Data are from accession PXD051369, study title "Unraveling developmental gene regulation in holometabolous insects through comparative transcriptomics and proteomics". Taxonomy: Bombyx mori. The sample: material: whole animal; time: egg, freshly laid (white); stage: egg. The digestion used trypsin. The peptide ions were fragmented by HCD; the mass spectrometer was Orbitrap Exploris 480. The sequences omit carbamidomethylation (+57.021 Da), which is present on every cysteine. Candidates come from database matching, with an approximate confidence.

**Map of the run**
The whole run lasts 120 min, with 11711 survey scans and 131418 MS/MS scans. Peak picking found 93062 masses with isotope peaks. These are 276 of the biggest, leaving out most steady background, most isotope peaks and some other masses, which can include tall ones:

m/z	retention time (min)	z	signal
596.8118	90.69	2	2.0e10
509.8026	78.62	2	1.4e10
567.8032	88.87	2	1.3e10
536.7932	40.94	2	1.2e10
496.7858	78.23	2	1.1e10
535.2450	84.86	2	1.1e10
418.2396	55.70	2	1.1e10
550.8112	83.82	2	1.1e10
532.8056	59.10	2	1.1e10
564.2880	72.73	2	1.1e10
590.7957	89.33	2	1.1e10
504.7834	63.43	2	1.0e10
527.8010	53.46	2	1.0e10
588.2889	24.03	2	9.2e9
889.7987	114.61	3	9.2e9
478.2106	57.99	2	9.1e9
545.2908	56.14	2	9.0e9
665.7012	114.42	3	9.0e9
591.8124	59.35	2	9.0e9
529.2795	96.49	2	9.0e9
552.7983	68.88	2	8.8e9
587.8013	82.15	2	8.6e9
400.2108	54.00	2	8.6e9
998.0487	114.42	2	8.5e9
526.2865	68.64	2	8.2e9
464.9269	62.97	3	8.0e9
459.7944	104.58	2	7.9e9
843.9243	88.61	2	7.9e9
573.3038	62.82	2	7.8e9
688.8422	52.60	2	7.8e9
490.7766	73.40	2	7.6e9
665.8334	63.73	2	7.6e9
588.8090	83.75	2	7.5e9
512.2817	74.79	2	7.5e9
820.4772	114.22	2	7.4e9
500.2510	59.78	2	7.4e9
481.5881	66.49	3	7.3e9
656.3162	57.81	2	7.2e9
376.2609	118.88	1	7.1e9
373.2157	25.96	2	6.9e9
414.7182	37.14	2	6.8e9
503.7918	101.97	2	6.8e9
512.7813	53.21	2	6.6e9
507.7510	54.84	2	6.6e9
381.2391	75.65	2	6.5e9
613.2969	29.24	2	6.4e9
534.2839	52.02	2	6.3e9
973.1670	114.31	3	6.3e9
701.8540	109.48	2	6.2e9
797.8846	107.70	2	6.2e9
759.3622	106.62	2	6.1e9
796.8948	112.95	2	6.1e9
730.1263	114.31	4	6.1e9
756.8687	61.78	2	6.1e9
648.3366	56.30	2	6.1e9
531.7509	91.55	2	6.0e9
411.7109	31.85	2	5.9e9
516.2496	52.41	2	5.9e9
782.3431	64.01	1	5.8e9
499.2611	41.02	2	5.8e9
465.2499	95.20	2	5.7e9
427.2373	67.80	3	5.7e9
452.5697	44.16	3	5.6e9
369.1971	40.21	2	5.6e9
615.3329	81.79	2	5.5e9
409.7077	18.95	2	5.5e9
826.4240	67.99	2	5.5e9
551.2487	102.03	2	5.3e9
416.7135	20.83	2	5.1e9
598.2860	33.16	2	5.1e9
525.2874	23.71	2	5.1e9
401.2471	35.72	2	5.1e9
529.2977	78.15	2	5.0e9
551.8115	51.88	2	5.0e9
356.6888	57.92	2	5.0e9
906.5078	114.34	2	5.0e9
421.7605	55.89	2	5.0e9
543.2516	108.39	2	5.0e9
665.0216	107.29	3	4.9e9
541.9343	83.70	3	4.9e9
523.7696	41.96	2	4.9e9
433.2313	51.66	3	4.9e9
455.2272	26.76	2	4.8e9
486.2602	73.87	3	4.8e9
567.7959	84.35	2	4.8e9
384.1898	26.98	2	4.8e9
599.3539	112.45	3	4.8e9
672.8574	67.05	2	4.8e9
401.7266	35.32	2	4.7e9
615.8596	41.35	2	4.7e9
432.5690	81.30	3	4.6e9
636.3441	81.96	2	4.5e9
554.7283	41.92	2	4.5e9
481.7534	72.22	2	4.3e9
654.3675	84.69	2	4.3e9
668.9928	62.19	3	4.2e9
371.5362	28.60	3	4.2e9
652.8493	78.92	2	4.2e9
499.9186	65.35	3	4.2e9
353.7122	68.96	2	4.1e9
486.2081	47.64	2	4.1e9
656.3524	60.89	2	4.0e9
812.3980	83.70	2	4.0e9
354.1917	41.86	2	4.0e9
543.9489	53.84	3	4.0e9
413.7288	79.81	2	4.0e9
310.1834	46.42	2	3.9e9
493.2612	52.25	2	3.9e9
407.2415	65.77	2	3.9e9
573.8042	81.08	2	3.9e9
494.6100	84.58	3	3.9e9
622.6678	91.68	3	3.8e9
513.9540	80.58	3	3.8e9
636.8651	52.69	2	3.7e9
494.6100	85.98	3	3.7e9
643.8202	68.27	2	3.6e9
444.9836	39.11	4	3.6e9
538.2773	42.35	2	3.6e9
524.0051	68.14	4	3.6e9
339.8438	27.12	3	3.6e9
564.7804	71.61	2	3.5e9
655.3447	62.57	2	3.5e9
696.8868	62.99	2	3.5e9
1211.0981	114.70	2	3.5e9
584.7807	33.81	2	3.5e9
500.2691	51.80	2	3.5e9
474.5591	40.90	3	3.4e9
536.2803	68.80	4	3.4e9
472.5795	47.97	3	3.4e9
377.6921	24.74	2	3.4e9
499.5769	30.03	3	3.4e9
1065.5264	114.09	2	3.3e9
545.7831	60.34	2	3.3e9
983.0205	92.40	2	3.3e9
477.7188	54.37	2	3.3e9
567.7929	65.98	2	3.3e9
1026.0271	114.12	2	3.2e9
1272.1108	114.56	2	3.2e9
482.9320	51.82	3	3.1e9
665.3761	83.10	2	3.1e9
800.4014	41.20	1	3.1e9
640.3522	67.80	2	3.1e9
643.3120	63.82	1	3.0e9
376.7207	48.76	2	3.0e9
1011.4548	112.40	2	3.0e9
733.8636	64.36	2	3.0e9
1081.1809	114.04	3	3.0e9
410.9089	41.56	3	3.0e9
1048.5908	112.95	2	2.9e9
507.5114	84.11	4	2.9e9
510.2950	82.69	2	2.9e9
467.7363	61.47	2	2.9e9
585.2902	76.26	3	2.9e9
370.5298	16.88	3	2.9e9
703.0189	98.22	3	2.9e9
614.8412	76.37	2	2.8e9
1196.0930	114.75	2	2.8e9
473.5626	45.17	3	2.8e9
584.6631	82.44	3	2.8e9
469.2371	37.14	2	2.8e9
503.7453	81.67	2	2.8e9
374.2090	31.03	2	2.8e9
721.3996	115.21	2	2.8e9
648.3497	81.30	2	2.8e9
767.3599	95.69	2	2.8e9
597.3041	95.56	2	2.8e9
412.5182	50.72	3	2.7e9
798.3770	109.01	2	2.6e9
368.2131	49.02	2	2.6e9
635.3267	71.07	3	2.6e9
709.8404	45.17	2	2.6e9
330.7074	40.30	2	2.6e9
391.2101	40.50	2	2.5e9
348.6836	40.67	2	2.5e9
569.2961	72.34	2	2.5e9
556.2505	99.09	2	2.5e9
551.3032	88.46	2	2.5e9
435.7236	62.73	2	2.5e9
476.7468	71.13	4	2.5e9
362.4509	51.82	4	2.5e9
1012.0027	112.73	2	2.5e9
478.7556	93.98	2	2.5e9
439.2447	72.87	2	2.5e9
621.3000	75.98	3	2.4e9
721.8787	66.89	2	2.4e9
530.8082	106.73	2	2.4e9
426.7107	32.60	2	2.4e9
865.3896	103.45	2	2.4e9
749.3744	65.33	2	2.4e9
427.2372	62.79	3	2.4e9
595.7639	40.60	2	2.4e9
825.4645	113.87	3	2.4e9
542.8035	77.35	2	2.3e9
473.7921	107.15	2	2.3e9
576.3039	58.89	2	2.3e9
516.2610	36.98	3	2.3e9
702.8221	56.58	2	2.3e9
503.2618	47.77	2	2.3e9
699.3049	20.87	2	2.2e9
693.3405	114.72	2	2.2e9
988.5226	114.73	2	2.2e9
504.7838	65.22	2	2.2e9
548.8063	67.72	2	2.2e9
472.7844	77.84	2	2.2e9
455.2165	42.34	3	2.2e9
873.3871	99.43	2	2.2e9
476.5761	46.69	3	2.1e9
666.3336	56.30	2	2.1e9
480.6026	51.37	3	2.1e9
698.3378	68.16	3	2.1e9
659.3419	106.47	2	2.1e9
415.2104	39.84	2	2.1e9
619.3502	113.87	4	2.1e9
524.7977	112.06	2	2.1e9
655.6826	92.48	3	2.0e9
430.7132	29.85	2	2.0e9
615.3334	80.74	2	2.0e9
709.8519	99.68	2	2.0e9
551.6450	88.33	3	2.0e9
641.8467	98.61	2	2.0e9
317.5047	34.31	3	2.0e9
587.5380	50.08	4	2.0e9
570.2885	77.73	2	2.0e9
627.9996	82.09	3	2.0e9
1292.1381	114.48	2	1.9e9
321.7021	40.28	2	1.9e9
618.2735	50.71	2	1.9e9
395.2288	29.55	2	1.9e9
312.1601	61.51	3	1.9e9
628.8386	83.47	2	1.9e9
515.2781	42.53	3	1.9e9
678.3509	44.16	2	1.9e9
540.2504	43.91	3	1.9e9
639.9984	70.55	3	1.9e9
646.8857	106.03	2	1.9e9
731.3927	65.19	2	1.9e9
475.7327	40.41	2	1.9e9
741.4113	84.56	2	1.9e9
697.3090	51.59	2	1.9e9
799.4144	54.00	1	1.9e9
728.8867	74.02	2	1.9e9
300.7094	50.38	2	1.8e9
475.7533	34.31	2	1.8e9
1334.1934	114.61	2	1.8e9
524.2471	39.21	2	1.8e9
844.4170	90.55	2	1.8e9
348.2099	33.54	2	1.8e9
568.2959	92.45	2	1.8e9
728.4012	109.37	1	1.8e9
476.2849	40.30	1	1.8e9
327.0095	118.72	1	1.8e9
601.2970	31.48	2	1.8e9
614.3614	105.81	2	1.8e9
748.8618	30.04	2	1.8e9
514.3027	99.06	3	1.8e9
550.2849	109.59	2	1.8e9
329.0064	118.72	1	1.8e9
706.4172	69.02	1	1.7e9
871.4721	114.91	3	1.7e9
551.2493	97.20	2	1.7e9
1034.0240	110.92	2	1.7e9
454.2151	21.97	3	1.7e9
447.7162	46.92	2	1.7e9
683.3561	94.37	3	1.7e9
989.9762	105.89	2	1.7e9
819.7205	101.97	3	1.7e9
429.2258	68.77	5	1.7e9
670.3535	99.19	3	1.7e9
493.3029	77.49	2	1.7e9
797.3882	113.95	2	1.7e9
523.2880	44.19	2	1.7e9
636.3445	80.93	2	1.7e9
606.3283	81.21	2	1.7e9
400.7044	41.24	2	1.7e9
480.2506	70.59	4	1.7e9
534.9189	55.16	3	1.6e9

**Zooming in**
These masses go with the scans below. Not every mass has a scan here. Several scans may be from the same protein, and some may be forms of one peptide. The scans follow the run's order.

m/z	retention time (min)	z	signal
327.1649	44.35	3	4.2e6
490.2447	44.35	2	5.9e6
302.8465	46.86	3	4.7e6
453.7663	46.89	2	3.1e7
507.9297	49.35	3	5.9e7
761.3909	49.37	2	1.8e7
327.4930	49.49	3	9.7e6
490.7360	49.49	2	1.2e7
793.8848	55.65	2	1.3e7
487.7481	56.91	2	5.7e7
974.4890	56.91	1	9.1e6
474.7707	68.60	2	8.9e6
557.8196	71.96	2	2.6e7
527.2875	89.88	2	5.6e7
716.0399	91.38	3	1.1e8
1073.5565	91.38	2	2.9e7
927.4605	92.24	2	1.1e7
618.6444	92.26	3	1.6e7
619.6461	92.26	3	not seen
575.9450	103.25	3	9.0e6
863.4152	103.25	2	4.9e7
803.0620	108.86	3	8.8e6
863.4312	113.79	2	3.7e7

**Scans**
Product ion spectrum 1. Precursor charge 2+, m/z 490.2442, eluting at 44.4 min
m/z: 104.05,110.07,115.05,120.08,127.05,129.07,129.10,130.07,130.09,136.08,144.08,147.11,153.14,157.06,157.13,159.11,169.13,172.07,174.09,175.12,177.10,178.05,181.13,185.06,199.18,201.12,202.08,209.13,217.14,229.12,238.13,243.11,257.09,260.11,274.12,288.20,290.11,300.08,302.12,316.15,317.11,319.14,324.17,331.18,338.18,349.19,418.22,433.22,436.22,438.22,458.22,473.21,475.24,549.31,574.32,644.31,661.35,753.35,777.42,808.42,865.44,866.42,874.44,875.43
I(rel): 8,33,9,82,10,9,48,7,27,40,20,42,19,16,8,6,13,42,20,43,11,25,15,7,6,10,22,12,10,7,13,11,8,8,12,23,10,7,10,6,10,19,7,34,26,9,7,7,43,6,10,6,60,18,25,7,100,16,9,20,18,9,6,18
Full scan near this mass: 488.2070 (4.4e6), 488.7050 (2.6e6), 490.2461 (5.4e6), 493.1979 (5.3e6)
Potential peptides:
* NGFSVHYR, high
Annotation:
* 110.07 = immonium H
* 120.08 = immonium F
* 136.08 = immonium Y
* 144.08 = a2
* 172.07 = b2
* 175.12 = y1
* 302.12 = b3-NH3
* 319.14 = b3
* 324.17 = internal SVH
* 331.18 = y5++
* 338.18 = y2
* 433.22 = y7++
* 458.22 = y3-NH3
* 475.24 = y3
* 574.32 = y4
* 661.35 = y5
* 808.42 = y6
* 865.44 = y7

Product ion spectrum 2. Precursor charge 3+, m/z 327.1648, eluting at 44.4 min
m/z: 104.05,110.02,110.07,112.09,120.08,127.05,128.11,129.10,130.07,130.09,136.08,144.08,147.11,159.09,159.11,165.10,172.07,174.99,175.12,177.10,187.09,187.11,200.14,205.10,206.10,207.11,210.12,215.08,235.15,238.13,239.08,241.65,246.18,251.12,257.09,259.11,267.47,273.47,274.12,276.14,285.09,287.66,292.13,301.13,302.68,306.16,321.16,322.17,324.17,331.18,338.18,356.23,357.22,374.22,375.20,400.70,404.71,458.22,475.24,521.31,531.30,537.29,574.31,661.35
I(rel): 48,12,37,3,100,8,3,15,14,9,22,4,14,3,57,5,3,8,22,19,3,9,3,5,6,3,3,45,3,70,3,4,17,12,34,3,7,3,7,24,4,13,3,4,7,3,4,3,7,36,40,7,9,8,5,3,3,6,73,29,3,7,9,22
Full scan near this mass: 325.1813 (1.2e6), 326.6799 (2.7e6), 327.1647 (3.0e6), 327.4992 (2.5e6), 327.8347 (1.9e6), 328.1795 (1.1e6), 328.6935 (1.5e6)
The same neutral mass as scan 1, at another charge and at about the same time. The peaks in common include that scan's b2, y1, y2, y3, y4, y5 and y5++.
Potential peptides:
* NGFSVHYR, high
Annotation:
* 110.07 = immonium H
* 112.09 = immonium R-NH3
* 120.08 = immonium F
* 136.08 = immonium Y
* 144.08 = a2
* 159.11 = internal SV-CO
* 172.07 = b2
* 175.12 = y1
* 177.10 = internal GF-CO
* 187.11 = internal SV
* 205.10 = internal GF
* 238.13 = y3++
* 274.12 = internal GFS-H2O
* 287.66 = y4++
* 292.13 = internal GFS
* 301.13 = b3-H2O
* 306.16 = internal SVH-H2O
* 321.16 = prec-H2O+++
* 322.17 = y5-H2O++
* 324.17 = internal SVH
* 331.18 = y5++
* 338.18 = y2
* 404.71 = y6++
* 458.22 = y3-NH3
* 475.24 = y3
* 574.31 = y4
* 661.35 = y5

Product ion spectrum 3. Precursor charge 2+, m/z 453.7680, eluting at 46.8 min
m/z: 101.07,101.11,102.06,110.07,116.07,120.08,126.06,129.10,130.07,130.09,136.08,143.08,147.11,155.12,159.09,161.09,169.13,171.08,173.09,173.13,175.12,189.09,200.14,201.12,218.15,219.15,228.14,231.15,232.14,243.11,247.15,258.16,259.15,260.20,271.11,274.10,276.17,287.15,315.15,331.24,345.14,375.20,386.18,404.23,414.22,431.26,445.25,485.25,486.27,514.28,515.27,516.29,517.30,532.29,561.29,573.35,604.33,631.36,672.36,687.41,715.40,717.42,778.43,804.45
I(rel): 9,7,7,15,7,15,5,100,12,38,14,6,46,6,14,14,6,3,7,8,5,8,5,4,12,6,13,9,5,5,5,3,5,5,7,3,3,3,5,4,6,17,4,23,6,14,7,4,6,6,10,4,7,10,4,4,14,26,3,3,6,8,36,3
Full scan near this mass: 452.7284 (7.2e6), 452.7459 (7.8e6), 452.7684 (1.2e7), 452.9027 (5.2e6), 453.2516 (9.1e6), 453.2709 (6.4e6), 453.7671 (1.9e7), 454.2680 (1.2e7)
Potential peptides:
* KFVQWAK, high
Annotation:
* 101.07 = immonium Q
* 101.11 = a1
* 120.08 = immonium F
* 129.10 = y1-H2O
* 130.09 = y1-NH3
* 147.11 = y1
* 159.09 = immonium W
* 200.14 = y2-H2O
* 201.12 = y2-NH3
* 218.15 = y2
* 258.16 = b2-H2O
* 259.15 = b2-NH3
* 276.17 = b2
* 375.20 = internal FVQ
* 404.23 = y3
* 445.25 = prec-NH3++
* 485.25 = internal VQWA
* 486.27 = b4-NH3
* 514.28 = y4-H2O
* 515.27 = y4-NH3
* 532.29 = y4
* 631.36 = y5
* 672.36 = b5-NH3
* 778.43 = y6

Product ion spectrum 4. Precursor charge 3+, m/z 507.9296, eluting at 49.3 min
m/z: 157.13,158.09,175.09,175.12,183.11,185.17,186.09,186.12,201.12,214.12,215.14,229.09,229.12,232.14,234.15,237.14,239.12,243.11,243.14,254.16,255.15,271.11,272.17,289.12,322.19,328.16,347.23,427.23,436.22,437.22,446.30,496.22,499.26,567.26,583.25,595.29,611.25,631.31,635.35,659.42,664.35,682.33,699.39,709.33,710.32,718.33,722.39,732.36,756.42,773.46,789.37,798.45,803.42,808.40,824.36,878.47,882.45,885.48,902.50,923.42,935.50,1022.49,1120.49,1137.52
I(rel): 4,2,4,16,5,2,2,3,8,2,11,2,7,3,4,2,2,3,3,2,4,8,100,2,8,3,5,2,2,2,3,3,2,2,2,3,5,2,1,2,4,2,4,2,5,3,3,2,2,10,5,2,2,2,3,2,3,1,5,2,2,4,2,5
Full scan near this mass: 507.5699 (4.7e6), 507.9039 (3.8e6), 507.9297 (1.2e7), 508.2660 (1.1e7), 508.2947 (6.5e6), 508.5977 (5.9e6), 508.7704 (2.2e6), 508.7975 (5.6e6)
Potential peptides:
* IDTEQHVNVVDPR, high
Annotation:
* 158.09 = y1-NH3
* 175.12 = y1
* 186.12 = internal VN-CO
* 201.12 = a2
* 214.12 = internal VN
* 229.12 = b2
* 237.14 = internal HV
* 254.16 = y2-H2O
* 255.15 = y2-NH3
* 272.17 = y2
* 496.22 = internal TEQH
* 699.39 = y6
* 798.45 = y7
* 935.50 = y8
Likely interfering peptide: LENNVVLSK, 2+, precursor 508.30. Ions: y2 234.15, b2 243.14, y3 347.23, y4 446.30, y6 659.42, y7 773.46, y8 902.50

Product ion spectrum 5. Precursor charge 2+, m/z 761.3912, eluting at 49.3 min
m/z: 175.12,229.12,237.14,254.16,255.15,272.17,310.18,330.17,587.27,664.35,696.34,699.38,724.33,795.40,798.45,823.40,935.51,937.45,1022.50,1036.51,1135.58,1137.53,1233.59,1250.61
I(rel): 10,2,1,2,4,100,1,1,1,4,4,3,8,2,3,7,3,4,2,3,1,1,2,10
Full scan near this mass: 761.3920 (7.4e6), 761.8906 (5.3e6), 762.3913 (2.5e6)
The same neutral mass as scan 4, in a different charge state and at about the same time. Recurring here: scan 4's b2, y1, y2, y6, y7 and y8.
Potential peptides:
* IDTEQHVNVVDPR, high
Annotation:
* 175.12 = y1
* 229.12 = b2
* 237.14 = internal HV
* 254.16 = y2-H2O
* 255.15 = y2-NH3
* 272.17 = y2
* 330.17 = b3
* 587.27 = b5
* 696.34 = y12-NH3++
* 699.38 = y6
* 724.33 = b6
* 795.40 = a7
* 798.45 = y7
* 823.40 = b7
* 935.51 = y8
* 937.45 = b8
* 1036.51 = b9
* 1135.58 = b10
* 1233.59 = b11-NH3
* 1250.61 = b11

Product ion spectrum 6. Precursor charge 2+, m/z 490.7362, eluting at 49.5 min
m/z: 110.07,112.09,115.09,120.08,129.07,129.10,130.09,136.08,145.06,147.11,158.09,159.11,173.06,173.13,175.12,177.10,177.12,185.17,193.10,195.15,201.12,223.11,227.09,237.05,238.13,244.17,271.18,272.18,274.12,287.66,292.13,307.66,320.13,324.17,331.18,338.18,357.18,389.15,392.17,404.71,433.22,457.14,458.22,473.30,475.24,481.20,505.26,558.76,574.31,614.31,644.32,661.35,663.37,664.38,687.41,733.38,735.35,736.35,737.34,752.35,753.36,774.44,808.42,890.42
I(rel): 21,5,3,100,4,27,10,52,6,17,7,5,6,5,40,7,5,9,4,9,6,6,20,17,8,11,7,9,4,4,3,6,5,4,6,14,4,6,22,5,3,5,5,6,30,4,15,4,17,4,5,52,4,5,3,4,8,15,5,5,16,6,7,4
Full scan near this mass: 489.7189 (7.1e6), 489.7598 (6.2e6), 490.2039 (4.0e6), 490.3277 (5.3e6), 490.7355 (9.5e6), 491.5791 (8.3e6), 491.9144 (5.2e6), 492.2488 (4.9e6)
Relative to scan 1, this peptide measures about 0.98 Da heavier. The peaks in common include that scan's y1, y2, y3, y4, y5, y5++, y6 and y7++. Shifted by that mass: scan 1's b2 to 173.06, b3 to 320.13.
Potential peptides:
* N[Deamidated]GFSVHYR, high
Annotation:
* 110.07 = immonium H
* 112.09 = immonium R-NH3
* 120.08 = immonium F
* 136.08 = immonium Y
* 145.06 = a2
* 158.09 = y1-NH3
* 173.06 = b2
* 175.12 = y1
* 287.66 = y4++
* 292.13 = a3
* 320.13 = b3
* 324.17 = internal SVH
* 331.18 = y5++
* 338.18 = y2
* 389.15 = b4-H2O
* 404.71 = y6++
* 433.22 = y7++
* 458.22 = y3-NH3
* 475.24 = y3
* 574.31 = y4
* 644.32 = y5-NH3
* 661.35 = y5
* 808.42 = y6

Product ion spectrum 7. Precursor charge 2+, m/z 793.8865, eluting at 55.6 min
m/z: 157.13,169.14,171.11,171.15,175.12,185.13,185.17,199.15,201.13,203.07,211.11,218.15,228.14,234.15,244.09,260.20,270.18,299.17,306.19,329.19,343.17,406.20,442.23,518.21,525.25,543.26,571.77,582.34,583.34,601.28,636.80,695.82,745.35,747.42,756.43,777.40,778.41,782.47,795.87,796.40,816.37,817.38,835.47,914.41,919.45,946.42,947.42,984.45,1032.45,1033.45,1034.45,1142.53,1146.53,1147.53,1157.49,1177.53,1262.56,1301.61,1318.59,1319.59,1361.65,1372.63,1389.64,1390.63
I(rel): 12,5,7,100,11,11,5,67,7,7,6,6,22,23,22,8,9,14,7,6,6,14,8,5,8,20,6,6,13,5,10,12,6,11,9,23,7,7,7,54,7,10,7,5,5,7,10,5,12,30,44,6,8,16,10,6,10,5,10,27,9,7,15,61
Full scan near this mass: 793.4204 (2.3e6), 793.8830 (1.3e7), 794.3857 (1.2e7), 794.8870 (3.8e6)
Potential peptides:
* VVAGDISECLHGDSK, fairly high
Annotation:
* 171.15 = a2
* 199.15 = b2
* 228.14 = internal VAG
* 234.15 = y2
* 244.09 = internal AGD
* 270.18 = b3
* 343.17 = internal VAGD
* 406.20 = y4
* 442.23 = b5
* 525.25 = y5-H2O
* 543.26 = y5
* 816.37 = y7
* 1032.45 = y9

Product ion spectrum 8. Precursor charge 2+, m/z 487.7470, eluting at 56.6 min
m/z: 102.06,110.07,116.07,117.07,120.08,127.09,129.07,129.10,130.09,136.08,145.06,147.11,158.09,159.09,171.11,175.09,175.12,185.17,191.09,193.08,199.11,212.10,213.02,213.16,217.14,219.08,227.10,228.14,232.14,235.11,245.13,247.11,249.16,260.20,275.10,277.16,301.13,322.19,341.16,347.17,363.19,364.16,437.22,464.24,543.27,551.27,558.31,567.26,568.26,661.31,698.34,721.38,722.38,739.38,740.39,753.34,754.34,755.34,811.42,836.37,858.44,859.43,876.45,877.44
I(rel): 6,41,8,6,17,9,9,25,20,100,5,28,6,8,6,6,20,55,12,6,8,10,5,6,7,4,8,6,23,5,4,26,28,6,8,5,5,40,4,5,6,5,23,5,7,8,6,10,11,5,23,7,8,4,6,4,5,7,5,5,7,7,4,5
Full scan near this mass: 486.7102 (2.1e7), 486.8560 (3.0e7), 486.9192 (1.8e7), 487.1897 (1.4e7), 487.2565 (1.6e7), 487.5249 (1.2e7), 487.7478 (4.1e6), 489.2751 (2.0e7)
Potential peptides:
* YLFSTSEK, high
Annotation:
* 102.06 = immonium E
* 120.08 = immonium F
* 129.10 = y1-H2O
* 130.09 = y1-NH3
* 136.08 = immonium Y
* 147.11 = y1
* 249.16 = a2
* 277.16 = b2
* 341.16 = y6-NH3++
* 363.19 = y3
* 464.24 = y4
* 551.27 = y5
* 698.34 = y6
* 811.42 = y7

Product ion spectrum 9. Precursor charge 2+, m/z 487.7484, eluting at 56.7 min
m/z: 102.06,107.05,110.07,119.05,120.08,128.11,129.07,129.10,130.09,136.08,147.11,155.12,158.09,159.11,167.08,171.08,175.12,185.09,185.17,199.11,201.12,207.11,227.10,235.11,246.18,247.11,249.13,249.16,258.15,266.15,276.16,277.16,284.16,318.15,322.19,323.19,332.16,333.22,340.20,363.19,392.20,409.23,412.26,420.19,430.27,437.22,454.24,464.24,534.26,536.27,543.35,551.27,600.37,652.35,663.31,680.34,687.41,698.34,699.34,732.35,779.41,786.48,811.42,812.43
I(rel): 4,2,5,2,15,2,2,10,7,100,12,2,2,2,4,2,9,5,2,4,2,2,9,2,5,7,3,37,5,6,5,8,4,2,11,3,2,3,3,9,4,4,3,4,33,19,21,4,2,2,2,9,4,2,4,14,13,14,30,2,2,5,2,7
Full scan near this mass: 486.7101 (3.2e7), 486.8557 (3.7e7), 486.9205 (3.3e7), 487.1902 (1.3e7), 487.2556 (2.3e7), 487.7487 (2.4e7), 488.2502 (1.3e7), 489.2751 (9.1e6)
The same precursor as scan 8 and at about the same time. Recurring here: scan 8's b2, y1, y3, y4, y5, y6 and y7.
Potential peptides:
* YLFSTSEK, high
Annotation:
* 102.06 = immonium E
* 120.08 = immonium F
* 129.10 = y1-H2O
* 130.09 = y1-NH3
* 136.08 = immonium Y
* 147.11 = y1
* 207.11 = internal FS-CO
* 235.11 = internal FS
* 249.16 = a2
* 258.15 = y2-H2O
* 276.16 = y2
* 277.16 = b2
* 363.19 = y3
* 464.24 = y4
* 551.27 = y5
* 698.34 = y6
* 699.34 = b6
* 811.42 = y7

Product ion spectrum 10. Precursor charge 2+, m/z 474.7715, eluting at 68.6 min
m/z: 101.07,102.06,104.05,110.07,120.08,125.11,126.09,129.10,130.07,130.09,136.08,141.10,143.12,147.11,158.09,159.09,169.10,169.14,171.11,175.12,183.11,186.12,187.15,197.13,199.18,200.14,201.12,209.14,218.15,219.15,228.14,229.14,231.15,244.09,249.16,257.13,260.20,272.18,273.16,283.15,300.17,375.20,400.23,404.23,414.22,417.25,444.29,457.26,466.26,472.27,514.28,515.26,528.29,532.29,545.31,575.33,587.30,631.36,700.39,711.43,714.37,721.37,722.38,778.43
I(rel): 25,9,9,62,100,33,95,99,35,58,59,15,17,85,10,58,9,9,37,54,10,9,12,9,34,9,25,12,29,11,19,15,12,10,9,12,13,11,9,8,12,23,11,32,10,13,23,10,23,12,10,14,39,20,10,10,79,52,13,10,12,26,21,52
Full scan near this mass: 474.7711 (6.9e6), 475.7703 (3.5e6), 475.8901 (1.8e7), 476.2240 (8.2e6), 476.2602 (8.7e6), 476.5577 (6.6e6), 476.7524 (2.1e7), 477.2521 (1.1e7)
Against scan 3, the neutral mass is about 42.01 Da heavier. Shared peaks include that scan's y1, y2, y3, y4, y5 and y6.
Potential peptides:
* [Acetyl]-KFVQWAK, fairly high
Annotation:
* 101.07 = immonium Q
* 120.08 = immonium F
* 129.10 = y1-H2O
* 130.09 = y1-NH3
* 143.12 = a1
* 147.11 = y1
* 159.09 = immonium W
* 171.11 = b1
* 200.14 = y2-H2O
* 201.12 = y2-NH3
* 218.15 = y2
* 273.16 = b4++
* 300.17 = b2-H2O
* 375.20 = internal FVQ
* 400.23 = b3-NH3
* 404.23 = y3
* 414.22 = internal VQW
* 417.25 = b3
* 466.26 = prec-NH3++
* 514.28 = y4-H2O
* 528.29 = b4-NH3
* 532.29 = y4
* 545.31 = b4
* 631.36 = y5
* 714.37 = b5-NH3
* 778.43 = y6

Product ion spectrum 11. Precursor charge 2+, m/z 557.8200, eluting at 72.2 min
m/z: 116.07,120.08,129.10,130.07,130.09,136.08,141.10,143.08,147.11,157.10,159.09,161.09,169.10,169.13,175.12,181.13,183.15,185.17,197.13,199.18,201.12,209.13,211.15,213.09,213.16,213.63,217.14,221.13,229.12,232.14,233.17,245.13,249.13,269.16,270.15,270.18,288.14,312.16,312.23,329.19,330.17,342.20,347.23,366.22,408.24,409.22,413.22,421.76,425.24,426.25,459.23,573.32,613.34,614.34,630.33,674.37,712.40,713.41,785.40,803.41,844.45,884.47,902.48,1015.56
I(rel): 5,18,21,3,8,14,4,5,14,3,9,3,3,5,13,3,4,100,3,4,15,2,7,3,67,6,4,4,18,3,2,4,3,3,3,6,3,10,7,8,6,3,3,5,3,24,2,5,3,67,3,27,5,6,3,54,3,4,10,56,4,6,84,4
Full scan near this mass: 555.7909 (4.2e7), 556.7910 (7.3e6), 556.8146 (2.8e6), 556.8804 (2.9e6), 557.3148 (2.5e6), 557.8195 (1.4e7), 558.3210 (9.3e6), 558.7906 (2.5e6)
Potential peptides:
* VIVETFPPGR, high
Annotation:
* 120.08 = immonium F
* 175.12 = y1
* 185.17 = a2
* 201.12 = internal VE-CO
* 213.16 = b2
* 217.14 = internal FP-CO
* 221.13 = internal TF-CO
* 229.12 = internal VE
* 232.14 = y2
* 245.13 = internal FP
* 249.13 = internal TF
* 312.16 = internal VET-H2O
* 312.23 = b3
* 329.19 = y3
* 330.17 = internal VET
* 342.20 = internal IVE
* 408.24 = y4-H2O
* 409.22 = y4-NH3
* 426.25 = y4
* 573.32 = y5
* 674.37 = y6
* 785.40 = y7-H2O
* 803.41 = y7
* 884.47 = y8-H2O
* 902.48 = y8
* 1015.56 = y9

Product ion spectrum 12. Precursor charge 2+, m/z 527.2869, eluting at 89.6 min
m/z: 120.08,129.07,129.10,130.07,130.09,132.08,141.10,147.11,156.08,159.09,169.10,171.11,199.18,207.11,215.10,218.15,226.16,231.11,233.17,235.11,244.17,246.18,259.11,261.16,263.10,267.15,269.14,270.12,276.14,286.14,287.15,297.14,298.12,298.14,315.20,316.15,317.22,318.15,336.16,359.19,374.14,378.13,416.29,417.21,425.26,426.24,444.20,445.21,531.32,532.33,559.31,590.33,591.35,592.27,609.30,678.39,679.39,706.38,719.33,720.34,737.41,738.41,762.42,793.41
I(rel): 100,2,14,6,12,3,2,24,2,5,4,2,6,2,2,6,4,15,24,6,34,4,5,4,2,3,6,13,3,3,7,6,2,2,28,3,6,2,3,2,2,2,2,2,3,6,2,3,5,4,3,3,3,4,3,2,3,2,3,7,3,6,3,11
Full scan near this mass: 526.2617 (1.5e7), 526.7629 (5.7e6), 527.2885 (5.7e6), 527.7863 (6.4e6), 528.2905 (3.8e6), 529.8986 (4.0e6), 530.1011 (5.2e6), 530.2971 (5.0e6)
Potential peptides:
* FLSFTVDPK, high
Annotation:
* 120.08 = immonium F
* 129.10 = y1-H2O
* 130.09 = y1-NH3
* 147.11 = y1
* 207.11 = internal SF-CO
* 215.10 = internal VD
* 226.16 = y2-H2O
* 233.17 = a2
* 235.11 = internal SF
* 244.17 = y2
* 261.16 = b2
* 316.15 = internal TVD
* 318.15 = internal SFT-H2O
* 336.16 = internal SFT
* 359.19 = y3
* 559.31 = y5
* 706.38 = y6
* 793.41 = y7

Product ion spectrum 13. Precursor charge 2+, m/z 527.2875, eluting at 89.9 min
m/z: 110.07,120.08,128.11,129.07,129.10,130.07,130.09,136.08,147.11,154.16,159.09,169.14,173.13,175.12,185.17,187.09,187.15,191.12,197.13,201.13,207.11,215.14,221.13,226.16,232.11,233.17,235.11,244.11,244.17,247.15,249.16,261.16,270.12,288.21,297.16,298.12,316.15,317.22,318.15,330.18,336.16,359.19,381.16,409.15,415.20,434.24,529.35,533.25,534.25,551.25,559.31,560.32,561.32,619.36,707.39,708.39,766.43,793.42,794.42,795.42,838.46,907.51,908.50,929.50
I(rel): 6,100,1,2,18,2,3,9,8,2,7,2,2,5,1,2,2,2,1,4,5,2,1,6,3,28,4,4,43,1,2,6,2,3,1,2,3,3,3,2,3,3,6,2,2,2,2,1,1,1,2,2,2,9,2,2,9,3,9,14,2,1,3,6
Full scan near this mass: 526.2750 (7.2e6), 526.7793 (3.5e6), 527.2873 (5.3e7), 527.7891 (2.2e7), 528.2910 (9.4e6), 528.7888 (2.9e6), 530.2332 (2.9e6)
Same precursor as scan 12 and at about the same time. The peaks in common include scan 12's b2, y1, y2, y3, y5 and y7.
Potential peptides:
* FLSFTVDPK, high
Annotation:
* 120.08 = immonium F
* 129.10 = y1-H2O
* 130.09 = y1-NH3
* 147.11 = y1
* 173.13 = internal LS-CO
* 201.13 = internal LS
* 207.11 = internal SF-CO
* 226.16 = y2-H2O
* 233.17 = a2
* 235.11 = internal SF
* 244.17 = y2
* 261.16 = b2
* 316.15 = internal TVD
* 318.15 = internal SFT-H2O
* 330.18 = b3-H2O
* 336.16 = internal SFT
* 359.19 = y3
* 559.31 = y5
* 793.42 = y7

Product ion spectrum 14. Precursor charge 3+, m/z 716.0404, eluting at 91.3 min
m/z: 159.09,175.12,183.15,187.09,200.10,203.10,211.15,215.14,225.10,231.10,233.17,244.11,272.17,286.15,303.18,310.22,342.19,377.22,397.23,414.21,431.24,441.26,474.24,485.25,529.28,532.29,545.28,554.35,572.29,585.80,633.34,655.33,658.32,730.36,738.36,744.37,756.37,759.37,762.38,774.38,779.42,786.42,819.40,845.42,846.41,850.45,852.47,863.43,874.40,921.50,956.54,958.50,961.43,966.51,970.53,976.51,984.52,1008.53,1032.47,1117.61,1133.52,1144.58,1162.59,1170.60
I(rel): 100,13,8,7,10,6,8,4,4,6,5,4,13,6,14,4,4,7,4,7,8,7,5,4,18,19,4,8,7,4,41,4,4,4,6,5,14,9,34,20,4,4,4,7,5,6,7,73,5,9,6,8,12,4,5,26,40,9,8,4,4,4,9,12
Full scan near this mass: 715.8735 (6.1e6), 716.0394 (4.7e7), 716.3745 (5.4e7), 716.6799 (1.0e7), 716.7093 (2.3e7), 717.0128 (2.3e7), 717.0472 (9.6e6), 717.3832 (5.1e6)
Potential peptides:
* FLSHSTTPLWLTETTQQR, high
Annotation:
* 159.09 = immonium W
* 175.12 = y1
* 183.15 = internal PL-CO
* 203.10 = internal TT
* 211.15 = internal PL
* 215.14 = internal LT
* 225.10 = internal SH
* 231.10 = internal TE
* 233.17 = a2
* 286.15 = y2-NH3
* 303.18 = y2
* 414.21 = y3-NH3
* 431.24 = y3
* 485.25 = b4
* 532.29 = y4
* 572.29 = b5
* 585.80 = b10++
* 633.34 = y5
* 655.33 = b6-H2O
* 744.37 = y6-H2O
* 756.37 = b7-H2O
* 762.38 = y6
* 774.38 = b7
* 845.42 = y7-H2O
* 846.41 = y7-NH3
* 863.43 = y7
* 958.50 = y8-H2O
* 966.51 = b9-H2O
* 976.51 = y8
* 984.52 = b9
* 1144.58 = y9-H2O
* 1162.59 = y9
* 1170.60 = b10
Likely interfering peptide: MPIVIPSNYTASDTEPEQR, 3+, precursor 716.69. Ions: b3 342.19, b4 441.26, y4 529.28, y5 658.32, y6 759.37, b8 852.47, y7 874.40, y8 961.43, y9 1032.47, y10 1133.52

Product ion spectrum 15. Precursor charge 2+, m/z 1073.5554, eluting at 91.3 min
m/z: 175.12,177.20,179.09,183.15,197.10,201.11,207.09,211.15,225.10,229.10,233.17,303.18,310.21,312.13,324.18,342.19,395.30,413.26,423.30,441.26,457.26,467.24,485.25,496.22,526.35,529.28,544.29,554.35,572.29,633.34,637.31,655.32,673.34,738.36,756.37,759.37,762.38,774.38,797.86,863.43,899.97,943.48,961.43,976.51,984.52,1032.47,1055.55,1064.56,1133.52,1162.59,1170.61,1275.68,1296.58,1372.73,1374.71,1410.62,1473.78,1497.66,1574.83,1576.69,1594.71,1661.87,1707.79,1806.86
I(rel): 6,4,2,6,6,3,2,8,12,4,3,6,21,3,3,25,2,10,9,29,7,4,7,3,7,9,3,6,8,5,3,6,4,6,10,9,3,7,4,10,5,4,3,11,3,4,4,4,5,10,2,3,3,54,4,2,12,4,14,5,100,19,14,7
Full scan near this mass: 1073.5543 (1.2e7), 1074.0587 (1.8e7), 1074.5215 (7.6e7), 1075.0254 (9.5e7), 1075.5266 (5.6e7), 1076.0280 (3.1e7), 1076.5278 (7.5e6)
Same neutral mass as scan 14, in a different charge state and at about the same time. Shared peaks include scan 14's b10, y1, y2, y5, y6, y7, y8 and y9.
Potential peptides:
* FLSHSTTPLWLTETTQQR, high
Annotation:
* 175.12 = y1
* 233.17 = a2
* 303.18 = y2
* 312.13 = internal SHS
* 413.26 = internal LWL
* 457.26 = a4
* 467.24 = b4-H2O
* 485.25 = b4
* 544.29 = a5
* 572.29 = b5
* 633.34 = y5
* 655.32 = b6-H2O
* 673.34 = b6
* 756.37 = b7-H2O
* 762.38 = y6
* 774.38 = b7
* 863.43 = y7
* 899.97 = y15++
* 943.48 = y16++
* 976.51 = y8
* 984.52 = b9
* 1064.56 = prec-H2O++
* 1162.59 = y9
* 1170.61 = b10
* 1275.68 = y10
* 1372.73 = y11
* 1473.78 = y12
* 1574.83 = y13
* 1661.87 = y14
Likely interfering peptide: MPIVIPSNYTASDTEPEQR, 2+, precursor 1074.52. Ions: b2 229.10, b3 342.19, b4 441.26, y4 529.28, y6 759.37, y8 961.43, y9 1032.47, y10 1133.52, y11 1296.58, y12 1410.62, y13 1497.66, y14 1594.71, y15 1707.79, y16 1806.86

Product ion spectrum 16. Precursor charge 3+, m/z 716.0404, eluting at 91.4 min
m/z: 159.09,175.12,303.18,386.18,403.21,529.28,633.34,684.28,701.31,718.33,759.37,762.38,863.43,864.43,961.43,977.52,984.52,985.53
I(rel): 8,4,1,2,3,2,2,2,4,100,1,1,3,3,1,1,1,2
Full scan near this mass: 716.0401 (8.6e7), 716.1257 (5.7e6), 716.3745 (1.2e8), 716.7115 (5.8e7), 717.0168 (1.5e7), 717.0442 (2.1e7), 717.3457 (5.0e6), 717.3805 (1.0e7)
Same precursor as scan 14 and at about the same time. The peaks in common include scan 14's b9, y1, y2, y5, y6 and y7.
Potential peptides:
* FLSHSTTPLWLTETTQQR, fairly high
Annotation:
* 159.09 = immonium W
* 175.12 = y1
* 303.18 = y2
* 633.34 = y5
* 762.38 = y6
* 863.43 = y7
* 984.52 = b9

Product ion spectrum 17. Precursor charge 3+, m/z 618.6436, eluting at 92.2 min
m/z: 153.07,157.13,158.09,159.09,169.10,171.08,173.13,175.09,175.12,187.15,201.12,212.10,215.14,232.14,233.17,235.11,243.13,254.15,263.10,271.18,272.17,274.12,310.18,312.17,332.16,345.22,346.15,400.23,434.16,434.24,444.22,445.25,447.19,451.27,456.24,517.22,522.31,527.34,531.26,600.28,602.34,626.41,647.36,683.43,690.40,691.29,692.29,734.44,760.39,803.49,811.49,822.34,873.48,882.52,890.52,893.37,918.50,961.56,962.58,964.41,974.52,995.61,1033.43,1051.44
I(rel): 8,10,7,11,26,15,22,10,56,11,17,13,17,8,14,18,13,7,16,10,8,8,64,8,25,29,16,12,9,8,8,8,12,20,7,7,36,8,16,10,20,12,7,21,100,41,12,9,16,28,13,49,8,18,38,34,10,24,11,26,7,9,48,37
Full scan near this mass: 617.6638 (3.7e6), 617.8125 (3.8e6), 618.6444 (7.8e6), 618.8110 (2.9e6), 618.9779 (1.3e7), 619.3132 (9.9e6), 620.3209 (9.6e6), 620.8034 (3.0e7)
Potential peptides:
* KECLCMAASLAPAYLR, high
Annotation:
* 158.09 = y1-NH3
* 169.10 = internal AP
* 173.13 = internal SL-CO
* 175.12 = y1
* 201.12 = internal SL
* 235.11 = internal AY
* 271.18 = y2-NH3
* 274.12 = internal CL
* 310.18 = y5++
* 332.16 = internal PAY
* 346.15 = b5++
* 434.16 = internal CLC
* 434.24 = y3-NH3
* 445.25 = internal PAYL
* 447.19 = b7++
* 451.27 = y3
* 517.22 = b9-H2O++
* 522.31 = y4
* 531.26 = b4
* 602.34 = y5-NH3
* 690.40 = y6
* 691.29 = b5
* 803.49 = y7
* 822.34 = b6
* 890.52 = y8
* 893.37 = b7
* 961.56 = y9
* 964.41 = b8
* 1033.43 = b9-H2O
* 1051.44 = b9
Likely interfering peptide: ELLAQGLLPQR, 2+, precursor 619.37. Ions: b2 243.13, y3 400.23, y5 626.41, y6 683.43, y7 811.49, y8 882.52, y9 995.61

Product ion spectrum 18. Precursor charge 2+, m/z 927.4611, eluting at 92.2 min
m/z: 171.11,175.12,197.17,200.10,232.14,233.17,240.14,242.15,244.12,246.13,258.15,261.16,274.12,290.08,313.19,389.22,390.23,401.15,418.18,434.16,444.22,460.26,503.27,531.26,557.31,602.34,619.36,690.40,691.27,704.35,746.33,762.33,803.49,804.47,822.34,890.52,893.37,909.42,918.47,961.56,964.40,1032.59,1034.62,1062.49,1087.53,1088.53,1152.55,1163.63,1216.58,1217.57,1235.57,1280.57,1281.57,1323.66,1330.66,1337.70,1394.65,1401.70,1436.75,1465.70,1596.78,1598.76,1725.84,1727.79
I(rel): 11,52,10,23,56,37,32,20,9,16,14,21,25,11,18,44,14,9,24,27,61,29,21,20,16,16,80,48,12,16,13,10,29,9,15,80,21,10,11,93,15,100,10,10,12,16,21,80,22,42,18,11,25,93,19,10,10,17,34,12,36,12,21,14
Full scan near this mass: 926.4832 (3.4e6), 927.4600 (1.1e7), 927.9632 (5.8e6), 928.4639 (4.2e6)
The same neutral mass as scan 17, at another charge and at about the same time. The peaks in common include that scan's b4, b6, b7, y1, y6, y7, y8 and y9.
Potential peptides:
* KECLCMAASLAPAYLR, high
Annotation:
* 175.12 = y1
* 240.14 = b2-H2O
* 246.13 = internal CL-CO
* 258.15 = b2
* 274.12 = internal CL
* 290.08 = internal EC
* 401.15 = b3-NH3
* 418.18 = b3
* 434.16 = internal CLC
* 503.27 = a4
* 531.26 = b4
* 602.34 = y5-NH3
* 619.36 = y5
* 690.40 = y6
* 803.49 = y7
* 822.34 = b6
* 890.52 = y8
* 893.37 = b7
* 961.56 = y9
* 1032.59 = y10
* 1163.63 = y11
* 1235.57 = b11
* 1323.66 = y12
* 1436.75 = y13
* 1596.78 = y14
* 1725.84 = y15

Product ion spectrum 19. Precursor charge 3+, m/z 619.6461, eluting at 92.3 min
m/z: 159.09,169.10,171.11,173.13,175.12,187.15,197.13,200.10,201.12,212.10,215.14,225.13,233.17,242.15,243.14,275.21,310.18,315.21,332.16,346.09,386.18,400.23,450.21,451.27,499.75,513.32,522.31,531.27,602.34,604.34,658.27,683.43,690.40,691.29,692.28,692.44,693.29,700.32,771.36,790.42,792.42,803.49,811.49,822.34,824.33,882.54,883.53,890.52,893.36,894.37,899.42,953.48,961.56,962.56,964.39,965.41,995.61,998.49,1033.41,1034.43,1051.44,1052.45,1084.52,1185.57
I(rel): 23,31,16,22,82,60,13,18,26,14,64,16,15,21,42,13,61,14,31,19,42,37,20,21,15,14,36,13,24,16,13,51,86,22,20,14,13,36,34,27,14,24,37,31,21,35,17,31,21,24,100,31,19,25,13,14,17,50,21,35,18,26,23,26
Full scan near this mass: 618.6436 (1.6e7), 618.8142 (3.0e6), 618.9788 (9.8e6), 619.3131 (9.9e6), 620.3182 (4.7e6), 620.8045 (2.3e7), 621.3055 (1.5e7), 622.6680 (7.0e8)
Potential peptides:
* KECLCMAASLAPAYLR via the M+3 peak, high
Annotation:
* 175.12 = y1
* 310.18 = y5++
* 332.16 = internal PAY
* 451.27 = y3
* 522.31 = y4
* 531.27 = b4
* 602.34 = y5-NH3
* 690.40 = y6
* 691.29 = b5
* 803.49 = y7
* 822.34 = b6
* 890.52 = y8
* 893.36 = b7
* 894.37 = b7 isotope
* 961.56 = y9
* 962.56 = y9 isotope
* 964.39 = b8
* 1034.43 = b9-NH3
* 1051.44 = b9
* 1052.45 = b9 isotope

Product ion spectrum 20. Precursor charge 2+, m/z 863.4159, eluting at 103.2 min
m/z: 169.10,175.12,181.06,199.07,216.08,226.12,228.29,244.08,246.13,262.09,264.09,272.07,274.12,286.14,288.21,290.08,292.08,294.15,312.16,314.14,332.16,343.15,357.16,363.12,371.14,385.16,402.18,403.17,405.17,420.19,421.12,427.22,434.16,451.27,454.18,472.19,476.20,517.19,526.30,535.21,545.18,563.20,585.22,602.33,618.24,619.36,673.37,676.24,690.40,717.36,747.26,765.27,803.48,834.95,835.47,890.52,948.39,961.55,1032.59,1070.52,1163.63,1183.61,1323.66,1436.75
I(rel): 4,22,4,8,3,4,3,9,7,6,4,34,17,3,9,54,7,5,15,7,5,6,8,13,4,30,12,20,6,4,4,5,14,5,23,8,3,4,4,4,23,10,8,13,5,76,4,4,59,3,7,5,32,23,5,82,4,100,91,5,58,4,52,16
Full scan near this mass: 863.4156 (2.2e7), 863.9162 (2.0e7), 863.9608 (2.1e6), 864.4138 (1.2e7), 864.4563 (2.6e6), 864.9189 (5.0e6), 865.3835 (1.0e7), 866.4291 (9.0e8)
Against scan 18, this peptide measures about 128.09 Da lighter. Recurring here: that scan's y6, y7, y8, y9, y10, y11, y12 and y13. Shifted by that mass: that scan's b3 to 290.08 (b2 here), b4 to 403.17 (b3 here), b7 to 765.27 (b6 here).
Potential peptides:
* ECLCMAASLAPAYLR, high
Annotation:
* 169.10 = internal AP
* 175.12 = y1
* 246.13 = internal CL-CO
* 262.09 = a2
* 264.09 = internal CM-CO
* 272.07 = b2-H2O
* 274.12 = internal CL
* 288.21 = y2
* 290.08 = b2
* 292.08 = internal CM
* 332.16 = internal PAY
* 363.12 = internal CMA
* 385.16 = b3-H2O
* 403.17 = b3
* 405.17 = internal LCM
* 434.16 = internal CLC
* 451.27 = y3
* 476.20 = internal LCMA
* 535.21 = a4
* 545.18 = b4-H2O
* 563.20 = b4
* 602.33 = y5-NH3
* 619.36 = y5
* 673.37 = y6-NH3
* 676.24 = b5-H2O
* 690.40 = y6
* 747.26 = b6-H2O
* 765.27 = b6
* 803.48 = y7
* 890.52 = y8
* 961.55 = y9
* 1032.59 = y10
* 1163.63 = y11
* 1323.66 = y12
* 1436.75 = y13

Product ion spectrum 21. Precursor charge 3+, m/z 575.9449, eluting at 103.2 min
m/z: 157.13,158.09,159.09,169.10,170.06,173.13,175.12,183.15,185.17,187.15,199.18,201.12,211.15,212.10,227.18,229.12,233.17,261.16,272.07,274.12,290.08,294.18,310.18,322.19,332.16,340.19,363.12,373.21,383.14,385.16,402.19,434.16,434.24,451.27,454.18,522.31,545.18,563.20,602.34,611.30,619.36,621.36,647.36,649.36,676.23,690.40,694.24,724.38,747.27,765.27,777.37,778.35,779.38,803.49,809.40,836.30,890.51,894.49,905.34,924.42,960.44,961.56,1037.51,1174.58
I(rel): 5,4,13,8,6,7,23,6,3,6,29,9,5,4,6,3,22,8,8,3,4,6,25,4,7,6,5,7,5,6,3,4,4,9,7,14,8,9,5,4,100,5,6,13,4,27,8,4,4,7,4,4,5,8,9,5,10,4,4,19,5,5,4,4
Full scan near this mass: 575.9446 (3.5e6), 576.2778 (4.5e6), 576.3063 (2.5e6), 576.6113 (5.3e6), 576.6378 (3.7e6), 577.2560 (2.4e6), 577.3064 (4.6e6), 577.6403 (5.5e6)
Same neutral mass as scan 20, in a different charge state and at about the same time. Shared peaks include that scan's b6, y1, y3, y5, y6, y7, y8 and y9.
Potential peptides:
* ECLCMAASLAPAYLR, high
Annotation:
* 158.09 = y1-NH3
* 169.10 = internal AP
* 173.13 = internal SL-CO
* 175.12 = y1
* 201.12 = internal SL
* 272.07 = b2-H2O
* 274.12 = internal CL
* 290.08 = b2
* 310.18 = y5++
* 363.12 = internal CMA
* 385.16 = b3-H2O
* 434.16 = internal CLC
* 434.24 = y3-NH3
* 451.27 = y3
* 522.31 = y4
* 545.18 = b4-H2O
* 563.20 = b4
* 602.34 = y5-NH3
* 619.36 = y5
* 676.23 = b5-H2O
* 690.40 = y6
* 694.24 = b5
* 747.27 = b6-H2O
* 765.27 = b6
* 803.49 = y7
* 836.30 = b7
* 890.51 = y8
* 905.34 = b8-H2O
* 961.56 = y9

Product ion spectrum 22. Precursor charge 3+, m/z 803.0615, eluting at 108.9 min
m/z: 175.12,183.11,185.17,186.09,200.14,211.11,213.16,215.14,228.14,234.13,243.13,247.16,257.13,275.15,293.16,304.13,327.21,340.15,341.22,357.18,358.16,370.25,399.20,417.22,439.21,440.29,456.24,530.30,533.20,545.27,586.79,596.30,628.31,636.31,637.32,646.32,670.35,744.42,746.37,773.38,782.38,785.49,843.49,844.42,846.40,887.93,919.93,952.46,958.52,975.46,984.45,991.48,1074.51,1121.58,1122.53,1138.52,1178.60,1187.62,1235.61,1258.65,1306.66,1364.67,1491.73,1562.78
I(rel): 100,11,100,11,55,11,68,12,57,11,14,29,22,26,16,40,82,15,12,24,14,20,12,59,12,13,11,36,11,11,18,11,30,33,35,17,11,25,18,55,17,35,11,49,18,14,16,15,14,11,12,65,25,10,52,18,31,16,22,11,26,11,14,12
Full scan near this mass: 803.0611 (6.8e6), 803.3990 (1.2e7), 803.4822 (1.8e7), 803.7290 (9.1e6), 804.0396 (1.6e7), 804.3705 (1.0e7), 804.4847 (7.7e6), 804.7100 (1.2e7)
Potential peptides:
* VLNLEM[Oxidation]EAGQAIMFAHCTSLR, high
Annotation:
* 175.12 = y1
* 185.17 = a2
* 186.09 = internal GQ
* 200.14 = internal LN-CO
* 213.16 = b2
* 215.14 = internal LE-CO
* 228.14 = internal LN
* 243.13 = internal LE
* 257.13 = internal AGQ
* 327.21 = b3
* 341.22 = internal LNL
* 357.18 = internal NLE
* 440.29 = b4
* 636.31 = y5
* 746.37 = y13++
* 773.38 = y6
* 844.42 = y7
* 887.93 = y16-CH4SO++
* 919.93 = y16++
* 952.46 = y17-CH4SO++
* 984.45 = y17++
* 991.48 = y8
* 1122.53 = y9
* 1235.61 = y10
* 1306.66 = y11
* 1491.73 = y13
* 1562.78 = y14

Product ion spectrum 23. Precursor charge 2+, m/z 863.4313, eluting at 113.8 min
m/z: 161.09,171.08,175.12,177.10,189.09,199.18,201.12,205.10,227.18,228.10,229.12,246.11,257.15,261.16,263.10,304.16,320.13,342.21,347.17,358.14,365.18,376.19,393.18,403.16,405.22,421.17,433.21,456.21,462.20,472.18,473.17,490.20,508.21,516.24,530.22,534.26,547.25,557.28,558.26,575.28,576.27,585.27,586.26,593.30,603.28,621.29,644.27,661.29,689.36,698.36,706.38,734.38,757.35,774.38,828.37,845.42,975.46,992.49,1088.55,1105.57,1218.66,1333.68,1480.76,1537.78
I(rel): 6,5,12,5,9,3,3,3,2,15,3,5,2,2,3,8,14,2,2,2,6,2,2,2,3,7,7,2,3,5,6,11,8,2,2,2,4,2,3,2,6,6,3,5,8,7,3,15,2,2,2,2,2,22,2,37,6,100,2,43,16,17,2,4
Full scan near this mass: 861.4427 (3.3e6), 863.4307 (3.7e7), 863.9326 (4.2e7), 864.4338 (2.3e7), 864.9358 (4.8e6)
Potential peptides:
* STGFDLIFALNNEER, high
Annotation:
* 161.09 = a2
* 171.08 = b2-H2O
* 175.12 = y1
* 177.10 = internal GF-CO
* 189.09 = b2
* 199.18 = internal LI-CO
* 201.12 = internal DL-CO
* 205.10 = internal GF
* 227.18 = internal LI
* 228.10 = b3-H2O
* 229.12 = internal DL
* 246.11 = b3
* 261.16 = internal IF
* 263.10 = internal FD
* 304.16 = y2
* 320.13 = internal GFD
* 342.21 = internal DLI
* 358.14 = internal NNE
* 365.18 = a4
* 393.18 = b4
* 421.17 = internal TGFD
* 433.21 = y3
* 490.20 = b5-H2O
* 508.21 = b5
* 547.25 = y4
* 593.30 = a6
* 603.28 = b6-H2O
* 621.29 = b6
* 644.27 = y5-NH3
* 661.29 = y5
* 706.38 = a7
* 734.38 = b7
* 757.35 = y6-NH3
* 774.38 = y6
* 845.42 = y7
* 975.46 = y8-NH3
* 992.49 = y8
* 1088.55 = y9-NH3
* 1105.57 = y9
* 1218.66 = y10
* 1333.68 = y11
* 1480.76 = y12
* 1537.78 = y13

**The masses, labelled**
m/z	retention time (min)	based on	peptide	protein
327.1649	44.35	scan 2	NGFSVHYR	Heparanase (A0A8R1WL61)
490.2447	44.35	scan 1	NGFSVHYR	Heparanase (A0A8R1WL61)
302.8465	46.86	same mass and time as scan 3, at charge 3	KFVQWAK	Heparanase (A0A8R1WL61)
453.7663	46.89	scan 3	KFVQWAK	Heparanase (A0A8R1WL61)
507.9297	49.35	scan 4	IDTEQHVNVVDPR	Heparanase (A0A8R1WL61)
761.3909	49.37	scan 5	IDTEQHVNVVDPR	Heparanase (A0A8R1WL61)
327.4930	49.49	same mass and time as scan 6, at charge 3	N[Deamidated]GFSVHYR	Heparanase (A0A8R1WL61)
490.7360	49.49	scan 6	N[Deamidated]GFSVHYR	Heparanase (A0A8R1WL61)
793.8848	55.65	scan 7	VVAGDISECLHGDSK	Heparanase (A0A8R1WL61)
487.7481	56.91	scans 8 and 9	YLFSTSEK	Heparanase (A0A8R1WL61)
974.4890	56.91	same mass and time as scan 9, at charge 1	YLFSTSEK	Heparanase (A0A8R1WL61)
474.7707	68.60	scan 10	[Acetyl]-KFVQWAK	Heparanase (A0A8R1WL61)
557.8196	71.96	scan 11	VIVETFPPGR	Heparanase (A0A8R1WL61)
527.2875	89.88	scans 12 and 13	FLSFTVDPK	Heparanase (A0A8R1WL61)
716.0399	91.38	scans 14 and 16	FLSHSTTPLWLTETTQQR	Heparanase (A0A8R1WL61)
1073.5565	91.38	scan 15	FLSHSTTPLWLTETTQQR	Heparanase (A0A8R1WL61)
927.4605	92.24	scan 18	KECLCMAASLAPAYLR	Heparanase (A0A8R1WL61)
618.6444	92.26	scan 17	KECLCMAASLAPAYLR	Heparanase (A0A8R1WL61)
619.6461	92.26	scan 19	KECLCMAASLAPAYLR via the M+3 peak	Heparanase (A0A8R1WL61)
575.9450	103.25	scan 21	ECLCMAASLAPAYLR	Heparanase (A0A8R1WL61)
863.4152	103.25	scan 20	ECLCMAASLAPAYLR	Heparanase (A0A8R1WL61)
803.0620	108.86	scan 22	VLNLEM[Oxidation]EAGQAIMFAHCTSLR	Heparanase (A0A8R1WL61)
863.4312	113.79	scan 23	STGFDLIFALNNEER	Heparanase (A0A8R1WL61)

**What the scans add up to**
- Scans 1, 2, 3, 4, 5, 6, 7, 8, 9, 10, 11, 12, 13, 14, 15, 16, 17, 18, 19, 20, 21, 22 and 23: 12 peptides of Heparanase (A0A8R1WL61). These scans cover residues 27-56, 60-75, 111-132, 183-192, 198-212, 254-271, 291-298 and 326-346 of its 698 residues.